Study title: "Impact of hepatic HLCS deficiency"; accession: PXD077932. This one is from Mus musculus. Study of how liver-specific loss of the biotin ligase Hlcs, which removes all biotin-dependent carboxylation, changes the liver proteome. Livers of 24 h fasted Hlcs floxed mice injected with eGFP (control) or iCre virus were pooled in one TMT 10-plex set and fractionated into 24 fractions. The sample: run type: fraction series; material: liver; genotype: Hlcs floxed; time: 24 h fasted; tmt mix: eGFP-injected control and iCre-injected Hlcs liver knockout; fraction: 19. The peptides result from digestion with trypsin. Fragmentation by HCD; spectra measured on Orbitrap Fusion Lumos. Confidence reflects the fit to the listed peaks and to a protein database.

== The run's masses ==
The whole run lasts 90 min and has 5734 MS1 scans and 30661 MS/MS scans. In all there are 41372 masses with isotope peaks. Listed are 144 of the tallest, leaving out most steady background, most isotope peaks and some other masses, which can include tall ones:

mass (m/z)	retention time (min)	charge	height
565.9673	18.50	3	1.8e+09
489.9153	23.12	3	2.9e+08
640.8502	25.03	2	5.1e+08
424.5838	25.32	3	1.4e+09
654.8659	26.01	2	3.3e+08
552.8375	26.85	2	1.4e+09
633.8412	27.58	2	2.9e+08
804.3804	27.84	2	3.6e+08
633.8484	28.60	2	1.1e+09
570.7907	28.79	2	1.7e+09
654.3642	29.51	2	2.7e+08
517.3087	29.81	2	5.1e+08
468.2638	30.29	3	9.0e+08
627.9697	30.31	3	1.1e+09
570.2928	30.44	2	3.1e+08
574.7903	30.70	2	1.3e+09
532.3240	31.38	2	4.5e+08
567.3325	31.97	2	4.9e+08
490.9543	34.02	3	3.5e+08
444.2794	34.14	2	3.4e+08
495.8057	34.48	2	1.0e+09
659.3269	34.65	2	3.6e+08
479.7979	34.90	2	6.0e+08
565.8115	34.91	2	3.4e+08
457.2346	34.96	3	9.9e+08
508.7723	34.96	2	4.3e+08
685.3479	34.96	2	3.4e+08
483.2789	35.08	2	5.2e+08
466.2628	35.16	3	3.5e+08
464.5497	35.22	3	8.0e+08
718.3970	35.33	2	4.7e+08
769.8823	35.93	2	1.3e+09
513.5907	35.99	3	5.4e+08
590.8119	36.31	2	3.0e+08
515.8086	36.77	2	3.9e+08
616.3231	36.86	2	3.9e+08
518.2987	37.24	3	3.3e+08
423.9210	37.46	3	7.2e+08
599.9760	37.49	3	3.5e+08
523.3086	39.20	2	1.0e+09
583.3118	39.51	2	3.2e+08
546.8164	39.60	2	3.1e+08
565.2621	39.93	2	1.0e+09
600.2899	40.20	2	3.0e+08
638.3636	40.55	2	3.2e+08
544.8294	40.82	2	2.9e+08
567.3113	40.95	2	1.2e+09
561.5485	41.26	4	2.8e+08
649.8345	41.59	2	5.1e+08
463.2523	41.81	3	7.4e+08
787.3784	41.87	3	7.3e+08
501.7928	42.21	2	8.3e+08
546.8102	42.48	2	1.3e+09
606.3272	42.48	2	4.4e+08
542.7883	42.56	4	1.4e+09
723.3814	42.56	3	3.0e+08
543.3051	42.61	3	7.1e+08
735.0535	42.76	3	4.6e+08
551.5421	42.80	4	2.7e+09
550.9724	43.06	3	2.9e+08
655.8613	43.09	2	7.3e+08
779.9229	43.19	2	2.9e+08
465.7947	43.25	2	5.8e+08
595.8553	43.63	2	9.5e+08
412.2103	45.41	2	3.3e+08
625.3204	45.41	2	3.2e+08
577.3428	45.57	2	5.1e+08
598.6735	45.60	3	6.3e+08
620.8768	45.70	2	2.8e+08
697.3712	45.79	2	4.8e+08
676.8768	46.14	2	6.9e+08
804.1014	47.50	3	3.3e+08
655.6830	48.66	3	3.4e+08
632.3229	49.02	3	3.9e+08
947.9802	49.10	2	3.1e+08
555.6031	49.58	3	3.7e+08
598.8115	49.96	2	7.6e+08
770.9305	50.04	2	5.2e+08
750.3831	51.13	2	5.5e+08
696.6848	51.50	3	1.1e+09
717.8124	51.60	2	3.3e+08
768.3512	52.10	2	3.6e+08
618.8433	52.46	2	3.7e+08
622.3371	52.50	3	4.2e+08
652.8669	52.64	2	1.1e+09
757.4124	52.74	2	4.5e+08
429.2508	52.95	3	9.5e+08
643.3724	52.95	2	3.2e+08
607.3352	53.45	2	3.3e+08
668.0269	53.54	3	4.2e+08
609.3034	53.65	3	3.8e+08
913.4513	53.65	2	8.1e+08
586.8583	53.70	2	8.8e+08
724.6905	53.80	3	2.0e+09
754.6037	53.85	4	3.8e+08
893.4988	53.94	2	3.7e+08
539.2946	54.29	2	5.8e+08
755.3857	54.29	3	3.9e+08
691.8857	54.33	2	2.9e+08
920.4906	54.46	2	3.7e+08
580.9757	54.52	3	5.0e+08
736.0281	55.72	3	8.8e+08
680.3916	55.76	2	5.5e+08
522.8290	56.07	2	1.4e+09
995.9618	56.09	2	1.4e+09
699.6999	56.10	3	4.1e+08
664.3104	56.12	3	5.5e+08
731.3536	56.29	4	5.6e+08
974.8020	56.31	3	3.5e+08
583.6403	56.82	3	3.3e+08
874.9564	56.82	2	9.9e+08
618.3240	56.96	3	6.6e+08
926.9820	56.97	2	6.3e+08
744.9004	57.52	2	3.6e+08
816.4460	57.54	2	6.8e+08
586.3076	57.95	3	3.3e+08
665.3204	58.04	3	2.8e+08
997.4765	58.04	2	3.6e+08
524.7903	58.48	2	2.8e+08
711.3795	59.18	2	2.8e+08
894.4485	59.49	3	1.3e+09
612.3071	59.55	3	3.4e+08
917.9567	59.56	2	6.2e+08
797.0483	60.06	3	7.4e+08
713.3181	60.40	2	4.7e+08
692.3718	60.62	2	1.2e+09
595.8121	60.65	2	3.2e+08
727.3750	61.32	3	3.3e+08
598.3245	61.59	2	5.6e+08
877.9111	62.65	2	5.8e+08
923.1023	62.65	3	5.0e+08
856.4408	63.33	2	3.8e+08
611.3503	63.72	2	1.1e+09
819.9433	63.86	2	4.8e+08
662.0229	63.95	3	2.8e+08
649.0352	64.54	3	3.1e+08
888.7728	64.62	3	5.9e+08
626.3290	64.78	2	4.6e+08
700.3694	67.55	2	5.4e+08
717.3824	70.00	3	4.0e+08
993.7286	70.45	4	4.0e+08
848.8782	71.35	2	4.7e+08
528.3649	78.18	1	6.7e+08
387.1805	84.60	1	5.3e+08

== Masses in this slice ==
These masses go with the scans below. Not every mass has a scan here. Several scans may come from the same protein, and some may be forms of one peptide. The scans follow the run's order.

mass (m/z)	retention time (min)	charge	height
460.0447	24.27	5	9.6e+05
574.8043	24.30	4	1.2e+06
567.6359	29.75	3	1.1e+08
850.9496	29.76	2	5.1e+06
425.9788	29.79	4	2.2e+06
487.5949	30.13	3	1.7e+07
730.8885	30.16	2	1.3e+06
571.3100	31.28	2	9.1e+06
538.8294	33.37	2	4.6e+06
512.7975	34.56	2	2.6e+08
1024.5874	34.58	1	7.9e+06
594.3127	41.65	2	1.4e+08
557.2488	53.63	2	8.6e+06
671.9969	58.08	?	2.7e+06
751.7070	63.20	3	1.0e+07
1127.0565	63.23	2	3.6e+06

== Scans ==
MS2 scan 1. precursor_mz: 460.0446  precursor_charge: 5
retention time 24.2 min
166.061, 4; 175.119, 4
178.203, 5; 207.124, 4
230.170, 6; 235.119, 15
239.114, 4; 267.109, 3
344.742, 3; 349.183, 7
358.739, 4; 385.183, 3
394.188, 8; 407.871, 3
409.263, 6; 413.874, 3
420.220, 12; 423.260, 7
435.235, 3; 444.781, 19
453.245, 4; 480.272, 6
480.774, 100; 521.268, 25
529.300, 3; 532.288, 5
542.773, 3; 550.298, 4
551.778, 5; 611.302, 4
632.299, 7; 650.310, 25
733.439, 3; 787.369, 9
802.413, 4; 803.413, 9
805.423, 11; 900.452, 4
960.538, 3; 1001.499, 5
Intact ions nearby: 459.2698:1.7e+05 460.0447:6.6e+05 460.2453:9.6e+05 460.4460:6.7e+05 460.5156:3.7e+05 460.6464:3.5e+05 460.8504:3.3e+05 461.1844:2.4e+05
Leading candidate: [+229.1629]-K[+229.1629]EEDPHTTLHETASSR
Chance of being right: 99%
Other contenders: none
Source protein: Phospholipid phosphatase 1 (Plpp1, Q61469)
Marked peaks:
  175.119 y1
  207.124 PH-28 internal
  230.170 intact tag
  235.119 PH internal
  239.114 HT internal
  267.109 HE internal
  349.183 y3
  358.739 b2^2
  385.183 y7-18^2
  394.188 y7^2
  413.874 y11^3
  420.220 y4
  423.260 b3^2
  453.245 HTTL internal
  480.774 b4^2
  521.268 y5
  529.300 b5^2
  542.773 y10-18^2
  550.298 PHTTL internal
  551.778 y10^2
  611.302 y11-18^2
  632.299 y6-18
  650.310 y6
  787.369 y7
  900.452 y8
  960.538 b4
  1001.499 y9

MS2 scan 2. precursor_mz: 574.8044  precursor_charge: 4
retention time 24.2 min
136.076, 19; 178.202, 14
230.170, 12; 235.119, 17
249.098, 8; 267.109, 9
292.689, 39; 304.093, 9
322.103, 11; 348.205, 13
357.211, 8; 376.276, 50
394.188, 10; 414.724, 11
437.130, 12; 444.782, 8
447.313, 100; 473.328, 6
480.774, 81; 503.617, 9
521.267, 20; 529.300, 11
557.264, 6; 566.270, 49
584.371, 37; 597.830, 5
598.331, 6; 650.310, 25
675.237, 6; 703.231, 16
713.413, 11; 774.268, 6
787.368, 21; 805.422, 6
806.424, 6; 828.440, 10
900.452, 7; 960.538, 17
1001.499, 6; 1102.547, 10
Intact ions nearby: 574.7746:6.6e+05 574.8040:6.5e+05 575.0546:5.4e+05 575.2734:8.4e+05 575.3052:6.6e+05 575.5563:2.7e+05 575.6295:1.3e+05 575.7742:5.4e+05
Same neutral mass as scan 1, in a different charge state and at about the same time. The peaks in common include scan 1's b4^2, b5^2, y5, y6, y7, y7^2, y8 and y9.
Leading candidate: [+229.1629]-K[+229.1629]EEDPHTTLHETASSR
Chance of being right: 99%
Other contenders: none
Source protein: Phospholipid phosphatase 1 (Plpp1, Q61469)
Marked peaks:
  230.170 intact tag
  394.188 y7^2
  480.774 b4^2
  521.267 y5
  529.300 b5^2
  597.830 b6^2
  598.331 b6^2 iso1
  650.310 y6
  787.368 y7
  900.452 y8
  960.538 b4
  1001.499 y9
  1102.547 y10

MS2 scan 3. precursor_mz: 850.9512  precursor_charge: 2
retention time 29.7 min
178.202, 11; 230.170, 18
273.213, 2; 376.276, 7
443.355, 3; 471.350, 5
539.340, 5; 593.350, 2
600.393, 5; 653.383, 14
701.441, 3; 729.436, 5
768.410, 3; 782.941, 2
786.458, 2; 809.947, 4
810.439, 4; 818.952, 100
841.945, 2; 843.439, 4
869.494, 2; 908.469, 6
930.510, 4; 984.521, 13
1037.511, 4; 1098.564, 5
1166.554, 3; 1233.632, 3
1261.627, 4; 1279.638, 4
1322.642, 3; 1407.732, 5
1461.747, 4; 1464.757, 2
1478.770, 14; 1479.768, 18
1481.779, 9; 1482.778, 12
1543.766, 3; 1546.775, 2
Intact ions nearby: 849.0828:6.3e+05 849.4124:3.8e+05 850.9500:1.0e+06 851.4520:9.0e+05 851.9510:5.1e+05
Leading candidate: K[+229.1629]LEEGM[+15.9949]DNYK[+229.1629]
Chance of being right: 85%
Other contenders: [+229.1629]-KLEEGM[+15.9949]DNYK[+229.1629], 10%
The peaks do not settle the modification site.
Source protein: Glutathione S-transferase omega-1 (Gsto1, O09131)
Marked peaks (best match):
  230.170 intact tag
  376.276 y1
  443.355 a2
  471.350 b2
  539.340 y2
  600.393 b3
  653.383 y3
  701.441 a4
  729.436 b4
  768.410 y4
  786.458 b5
  818.952 precursor-64^2
  841.945 precursor-18^2
  869.494 b6-64
  908.469 y6-64
  984.521 b7-64
  1037.511 y7-64
  1098.564 b8-64
  1166.554 y8-64
  1261.627 b9-64
  1279.638 y9-64

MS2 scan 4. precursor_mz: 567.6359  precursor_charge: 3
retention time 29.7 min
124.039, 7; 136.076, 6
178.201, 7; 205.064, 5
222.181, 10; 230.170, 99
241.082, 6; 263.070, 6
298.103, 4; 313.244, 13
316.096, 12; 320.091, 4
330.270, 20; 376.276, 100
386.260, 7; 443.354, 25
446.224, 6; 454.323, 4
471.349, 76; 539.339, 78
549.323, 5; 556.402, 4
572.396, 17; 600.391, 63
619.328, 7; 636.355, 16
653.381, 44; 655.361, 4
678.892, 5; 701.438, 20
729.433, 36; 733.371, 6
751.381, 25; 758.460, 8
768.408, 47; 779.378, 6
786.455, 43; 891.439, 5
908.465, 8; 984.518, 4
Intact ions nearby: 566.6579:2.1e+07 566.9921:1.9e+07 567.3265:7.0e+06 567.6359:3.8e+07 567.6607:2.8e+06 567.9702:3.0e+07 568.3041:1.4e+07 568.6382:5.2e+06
Same neutral mass as scan 3, in a different charge state and at about the same time. The peaks in common include scan 3's b2, b3, b4, b5, y1, y2, y3 and y4.
Leading candidate: K[+229.1629]LEEGM[+15.9949]DNYK[+229.1629]
Chance of being right: 75%
Other contenders: [+229.1629]-KLEEGM[+15.9949]DNYK[+229.1629], 20%
The peaks do not settle the modification site.
Source protein: Glutathione S-transferase omega-1 (Gsto1, O09131)
Marked peaks (best match):
  136.076 imm. Y
  205.064 GM[+15.9949] internal
  230.170 intact tag
  263.070 M[+15.9949]D internal
  320.091 GM[+15.9949]D internal
  330.270 a1
  376.276 y1
  443.354 a2
  454.323 b2-17
  471.349 b2
  539.339 y2
  572.396 a3
  600.391 b3
  636.355 y3-17
  653.381 y3
  701.438 a4
  729.433 b4
  751.381 y4-17
  758.460 a5
  768.408 y4
  786.455 b5
  908.465 y6-64
  984.518 b7-64

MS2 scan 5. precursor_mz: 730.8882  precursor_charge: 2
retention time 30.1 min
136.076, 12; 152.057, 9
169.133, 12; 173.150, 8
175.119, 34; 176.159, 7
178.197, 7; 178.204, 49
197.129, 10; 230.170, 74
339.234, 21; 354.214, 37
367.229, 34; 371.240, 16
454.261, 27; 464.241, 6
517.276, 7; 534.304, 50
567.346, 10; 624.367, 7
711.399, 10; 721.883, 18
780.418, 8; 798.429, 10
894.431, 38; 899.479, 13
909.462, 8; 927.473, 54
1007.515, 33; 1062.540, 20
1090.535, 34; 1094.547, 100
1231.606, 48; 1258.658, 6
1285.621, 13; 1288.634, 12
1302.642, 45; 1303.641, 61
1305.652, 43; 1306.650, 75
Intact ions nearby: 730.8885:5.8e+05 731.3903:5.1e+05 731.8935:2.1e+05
Leading candidate: [+229.1629]-HSLGSSEYPVR
Chance of being right: 99%
Other contenders: none
Source protein: Galactokinase (Galk1, Q9R0N0)
Marked peaks:
  136.076 imm. Y
  169.133 PV-28 internal
  175.119 y1
  197.129 PV internal
  230.170 intact tag
  339.234 a1
  354.214 y3-17
  367.229 b1
  371.240 y3
  454.261 b2
  464.241 b7^2
  517.276 y4-17
  534.304 y4
  567.346 b3
  624.367 b4
  711.399 b5
  721.883 precursor-18^2
  780.418 b6-18
  798.429 b6
  894.431 y8
  899.479 a7
  909.462 b7-18
  927.473 b7
  1007.515 y9
  1062.540 a8
  1090.535 b8
  1094.547 y10

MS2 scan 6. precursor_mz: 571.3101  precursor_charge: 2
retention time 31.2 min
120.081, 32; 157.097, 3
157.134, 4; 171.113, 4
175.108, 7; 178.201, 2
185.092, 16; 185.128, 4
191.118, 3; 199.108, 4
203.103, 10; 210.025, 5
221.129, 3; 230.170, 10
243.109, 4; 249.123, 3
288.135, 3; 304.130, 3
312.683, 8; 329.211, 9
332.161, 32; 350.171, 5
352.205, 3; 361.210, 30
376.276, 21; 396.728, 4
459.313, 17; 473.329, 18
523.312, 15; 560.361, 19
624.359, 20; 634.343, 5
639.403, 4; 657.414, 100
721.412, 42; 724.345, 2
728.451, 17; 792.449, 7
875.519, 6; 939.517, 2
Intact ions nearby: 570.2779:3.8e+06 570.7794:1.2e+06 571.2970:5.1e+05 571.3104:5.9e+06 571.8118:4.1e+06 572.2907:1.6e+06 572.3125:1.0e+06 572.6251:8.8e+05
Leading candidate: TTFAPTM[+15.9949]K[+229.1629]
Chance of being right: 99%
Other contenders: none
Source protein: ATP-binding cassette sub-family A member 6 (Abca6, Q8K441)
Marked peaks:
  120.081 imm. F
  171.113 PT-28 internal
  175.108 a2
  185.092 b2-18
  199.108 PT internal
  203.103 b2
  221.129 TF-28 internal
  230.170 intact tag
  249.123 TF internal
  329.211 y4-64^2
  332.161 b3-18
  350.171 b3
  352.205 y4-18^2
  361.210 y4^2
  376.276 y1
  396.728 y5^2
  459.313 y2-64
  523.312 y2
  560.361 y3-64
  624.359 y3
  657.414 y4-64
  721.412 y4
  728.451 y5-64
  792.449 y5
  875.519 y6-64
  939.517 y6

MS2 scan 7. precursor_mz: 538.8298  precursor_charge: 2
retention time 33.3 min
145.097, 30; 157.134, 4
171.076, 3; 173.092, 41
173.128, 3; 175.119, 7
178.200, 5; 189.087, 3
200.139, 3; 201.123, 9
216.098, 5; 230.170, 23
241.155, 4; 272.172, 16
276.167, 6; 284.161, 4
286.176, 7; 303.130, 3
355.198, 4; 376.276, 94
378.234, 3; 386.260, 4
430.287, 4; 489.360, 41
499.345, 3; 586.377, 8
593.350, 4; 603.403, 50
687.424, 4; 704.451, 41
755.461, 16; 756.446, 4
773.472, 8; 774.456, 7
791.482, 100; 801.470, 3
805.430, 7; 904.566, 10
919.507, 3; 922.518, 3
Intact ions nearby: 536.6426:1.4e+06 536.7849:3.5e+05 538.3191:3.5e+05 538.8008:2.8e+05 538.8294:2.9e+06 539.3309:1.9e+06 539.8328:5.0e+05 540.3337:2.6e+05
Leading candidate: TAISTNIK[+229.1629]
Chance of being right: 99%
Other contenders: none
Source protein: 5-oxoprolinase (Oplah, Q8K010)
Marked peaks:
  145.097 a2
  171.076 ST-18 internal
  173.092 b2
  173.128 IS-28 internal
  189.087 ST internal
  201.123 IS internal
  216.098 TN internal
  230.170 intact tag
  286.176 b3
  303.130 STN internal
  355.198 b4-18
  376.276 y1
  489.360 y2
  586.377 y3-17
  603.403 y3
  687.424 y4-17
  704.451 y4
  773.472 y5-18
  774.456 y5-17
  791.482 y5
  904.566 y6

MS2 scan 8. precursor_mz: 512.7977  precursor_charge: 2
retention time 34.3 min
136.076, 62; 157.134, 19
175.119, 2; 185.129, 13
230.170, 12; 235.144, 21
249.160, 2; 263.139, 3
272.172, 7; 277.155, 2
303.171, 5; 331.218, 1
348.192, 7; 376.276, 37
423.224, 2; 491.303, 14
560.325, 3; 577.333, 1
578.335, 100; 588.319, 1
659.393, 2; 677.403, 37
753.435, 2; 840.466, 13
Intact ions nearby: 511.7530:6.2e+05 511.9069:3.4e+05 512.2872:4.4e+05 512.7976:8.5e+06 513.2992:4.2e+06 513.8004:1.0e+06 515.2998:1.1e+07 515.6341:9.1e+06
Leading candidate: ALYVSDK[+229.1629]
Chance of being right: 99%
Other contenders: none
Source protein: Cytosolic 10-formyltetrahydrofolate dehydrogenase (Aldh1l1, Q8R0Y6)
Marked peaks:
  136.076 imm. Y
  157.134 a2
  185.129 b2
  230.170 intact tag
  235.144 YV-28 internal
  249.160 LY-28 internal
  263.139 YV internal
  277.155 LY internal
  348.192 b3
  376.276 y1
  491.303 y2
  560.325 y3-18
  578.335 y3
  659.393 y4-18
  677.403 y4
  840.466 y5

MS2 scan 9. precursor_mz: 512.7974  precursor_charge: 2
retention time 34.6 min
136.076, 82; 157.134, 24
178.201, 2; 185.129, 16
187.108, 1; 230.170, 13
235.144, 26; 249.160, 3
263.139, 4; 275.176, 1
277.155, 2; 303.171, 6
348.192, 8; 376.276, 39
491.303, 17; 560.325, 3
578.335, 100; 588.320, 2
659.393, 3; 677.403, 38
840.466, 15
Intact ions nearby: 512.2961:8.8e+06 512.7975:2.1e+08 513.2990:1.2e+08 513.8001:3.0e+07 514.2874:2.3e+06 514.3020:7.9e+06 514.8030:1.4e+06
Same precursor as scan 8 and at about the same time. The peaks in common include scan 8's b2, b3, y1, y2, y3, y4 and y5.
Leading candidate: ALYVSDK[+229.1629]
Chance of being right: 99%
Other contenders: none
Source protein: Cytosolic 10-formyltetrahydrofolate dehydrogenase (Aldh1l1, Q8R0Y6)
Marked peaks:
  136.076 imm. Y
  157.134 a2
  185.129 b2
  187.108 VS internal
  230.170 intact tag
  235.144 YV-28 internal
  249.160 LY-28 internal
  263.139 YV internal
  277.155 LY internal
  348.192 b3
  376.276 y1
  491.303 y2
  560.325 y3-18
  578.335 y3
  659.393 y4-18
  677.403 y4
  840.466 y5

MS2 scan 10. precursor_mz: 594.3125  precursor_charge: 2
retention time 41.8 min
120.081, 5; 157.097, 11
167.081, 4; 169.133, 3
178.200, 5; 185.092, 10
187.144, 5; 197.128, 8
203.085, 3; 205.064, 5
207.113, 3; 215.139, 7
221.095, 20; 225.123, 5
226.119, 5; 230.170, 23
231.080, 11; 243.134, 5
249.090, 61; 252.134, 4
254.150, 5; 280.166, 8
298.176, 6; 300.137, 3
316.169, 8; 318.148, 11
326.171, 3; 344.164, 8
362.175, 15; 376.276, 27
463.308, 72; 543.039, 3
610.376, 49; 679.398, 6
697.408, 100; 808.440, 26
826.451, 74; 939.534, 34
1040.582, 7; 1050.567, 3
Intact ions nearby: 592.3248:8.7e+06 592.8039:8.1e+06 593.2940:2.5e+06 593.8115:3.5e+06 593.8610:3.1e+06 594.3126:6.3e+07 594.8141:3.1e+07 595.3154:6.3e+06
Leading candidate: M[+15.9949]TLESFSK[+229.1629]
Chance of being right: 99%
Other contenders: none
Source protein: Glutathione S-transferase omega-1 (Gsto1, O09131)
Marked peaks:
  120.081 imm. F
  185.092 b2-64
  187.144 TL-28 internal
  197.128 TL-18 internal
  215.139 TL internal
  221.095 a2
  225.123 LE-18 internal
  230.170 intact tag
  231.080 b2-18
  243.134 LE internal
  249.090 b2
  298.176 b3-64
  344.164 b3-18
  362.175 b3
  376.276 y1
  463.308 y2
  610.376 y3
  679.398 y4-18
  697.408 y4
  808.440 y5-18
  826.451 y5
  939.534 y6
  1040.582 y7

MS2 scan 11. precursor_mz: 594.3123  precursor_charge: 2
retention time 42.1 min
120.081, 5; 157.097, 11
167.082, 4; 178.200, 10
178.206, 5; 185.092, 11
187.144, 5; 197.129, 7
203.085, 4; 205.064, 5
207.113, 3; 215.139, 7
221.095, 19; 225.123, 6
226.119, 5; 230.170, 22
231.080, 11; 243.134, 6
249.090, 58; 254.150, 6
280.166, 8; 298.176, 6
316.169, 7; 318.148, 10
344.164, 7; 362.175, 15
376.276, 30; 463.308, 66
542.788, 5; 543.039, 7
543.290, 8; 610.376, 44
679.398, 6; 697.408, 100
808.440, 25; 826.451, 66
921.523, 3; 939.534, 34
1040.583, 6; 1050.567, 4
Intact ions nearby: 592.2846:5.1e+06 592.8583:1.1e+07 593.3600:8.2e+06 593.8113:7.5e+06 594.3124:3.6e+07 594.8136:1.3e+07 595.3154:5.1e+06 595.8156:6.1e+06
Same precursor as scan 10 and at about the same time. The peaks in common include that scan's b3, y1, y2, y3, y4, y5, y6 and y7.
Leading candidate: M[+15.9949]TLESFSK[+229.1629]
Chance of being right: 99%
Other contenders: none
Source protein: Glutathione S-transferase omega-1 (Gsto1, O09131)
Marked peaks:
  120.081 imm. F
  185.092 b2-64
  187.144 TL-28 internal
  197.129 TL-18 internal
  215.139 TL internal
  221.095 a2
  225.123 LE-18 internal
  230.170 intact tag
  231.080 b2-18
  243.134 LE internal
  249.090 b2
  298.176 b3-64
  344.164 b3-18
  362.175 b3
  376.276 y1
  463.308 y2
  610.376 y3
  679.398 y4-18
  697.408 y4
  808.440 y5-18
  826.451 y5
  921.523 y6-18
  939.534 y6
  1040.583 y7

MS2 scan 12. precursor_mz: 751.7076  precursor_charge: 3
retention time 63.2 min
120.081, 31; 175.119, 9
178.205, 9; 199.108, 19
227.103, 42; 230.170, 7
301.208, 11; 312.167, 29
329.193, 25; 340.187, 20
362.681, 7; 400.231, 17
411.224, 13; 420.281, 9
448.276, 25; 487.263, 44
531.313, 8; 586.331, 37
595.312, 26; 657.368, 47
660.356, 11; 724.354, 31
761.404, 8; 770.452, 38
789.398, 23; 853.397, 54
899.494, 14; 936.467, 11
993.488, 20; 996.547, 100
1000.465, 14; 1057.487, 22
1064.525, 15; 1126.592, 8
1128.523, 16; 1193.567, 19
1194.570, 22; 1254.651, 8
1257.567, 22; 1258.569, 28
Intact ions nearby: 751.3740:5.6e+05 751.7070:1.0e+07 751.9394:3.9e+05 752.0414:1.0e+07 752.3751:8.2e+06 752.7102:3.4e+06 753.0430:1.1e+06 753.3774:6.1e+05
Leading candidate: [+229.1629]-AFM[+15.9949]EEFGAEPELAVSAPGR
Chance of being right: 99%
Other contenders: none
Source protein: Galactokinase (Galk1, Q9R0N0)
Marked peaks:
  120.081 imm. F
  175.119 y1
  199.108 EP-28 internal
  227.103 EP internal
  230.170 intact tag
  301.208 b1
  312.167 y3-17
  329.193 y3
  340.187 PEL internal
  400.231 y4
  411.224 PELA internal
  420.281 a2
  448.276 b2
  487.263 y5
  531.313 b3-64
  586.331 y6
  595.312 b3
  657.368 y7
  660.356 b4-64
  724.354 b4
  770.452 y8
  789.398 b5-64
  853.397 b5
  899.494 y9
  936.467 b6-64
  993.488 b7-64
  996.547 y10
  1000.465 b6
  1057.487 b7
  1064.525 b8-64
  1128.523 b8
  1193.567 b9-64
  1194.570 b9-64 iso1
  1257.567 b9
  1258.569 b9 iso1

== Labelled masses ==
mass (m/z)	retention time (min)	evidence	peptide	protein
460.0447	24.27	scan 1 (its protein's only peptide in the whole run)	[+229.1629]-K[+229.1629]EEDPHTTLHETASSR	Plpp1 (rests on one peptide)
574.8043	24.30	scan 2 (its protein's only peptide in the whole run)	[+229.1629]-K[+229.1629]EEDPHTTLHETASSR	Plpp1 (rests on one peptide)
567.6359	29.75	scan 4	K[+229.1629]LEEGM[+15.9949]DNYK[+229.1629] (site uncertain)	Gsto1
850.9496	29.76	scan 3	K[+229.1629]LEEGM[+15.9949]DNYK[+229.1629] (site uncertain)	Gsto1
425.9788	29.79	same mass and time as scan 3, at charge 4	K[+229.1629]LEEGM[+15.9949]DNYK[+229.1629] (site uncertain)	Gsto1
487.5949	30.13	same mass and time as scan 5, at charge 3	[+229.1629]-HSLGSSEYPVR	Galk1
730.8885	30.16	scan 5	[+229.1629]-HSLGSSEYPVR	Galk1
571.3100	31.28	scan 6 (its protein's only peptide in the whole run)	TTFAPTM[+15.9949]K[+229.1629]	Abca6 (rests on one peptide)
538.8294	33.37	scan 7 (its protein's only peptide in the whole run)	TAISTNIK[+229.1629]	Oplah (rests on one peptide)
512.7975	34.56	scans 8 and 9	ALYVSDK[+229.1629]	Aldh1l1
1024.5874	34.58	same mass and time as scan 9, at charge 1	ALYVSDK[+229.1629]	Aldh1l1
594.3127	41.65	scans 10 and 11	M[+15.9949]TLESFSK[+229.1629]	Gsto1
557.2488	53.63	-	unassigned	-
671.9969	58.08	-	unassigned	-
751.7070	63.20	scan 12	[+229.1629]-AFM[+15.9949]EEFGAEPELAVSAPGR	Galk1
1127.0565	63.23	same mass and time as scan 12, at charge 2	[+229.1629]-AFM[+15.9949]EEFGAEPELAVSAPGR	Galk1

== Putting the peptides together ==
- Scans 3, 4, 10 and 11: 2 peptides of Glutathione S-transferase omega-1 (Gsto1, O09131). These scans cover residues 115-122 and 152-161 of its 240 residues.
- Scans 5 and 12: 2 peptides of Galactokinase (Galk1, Q9R0N0). These scans cover residues 19-37 and 229-239 of its 392 residues.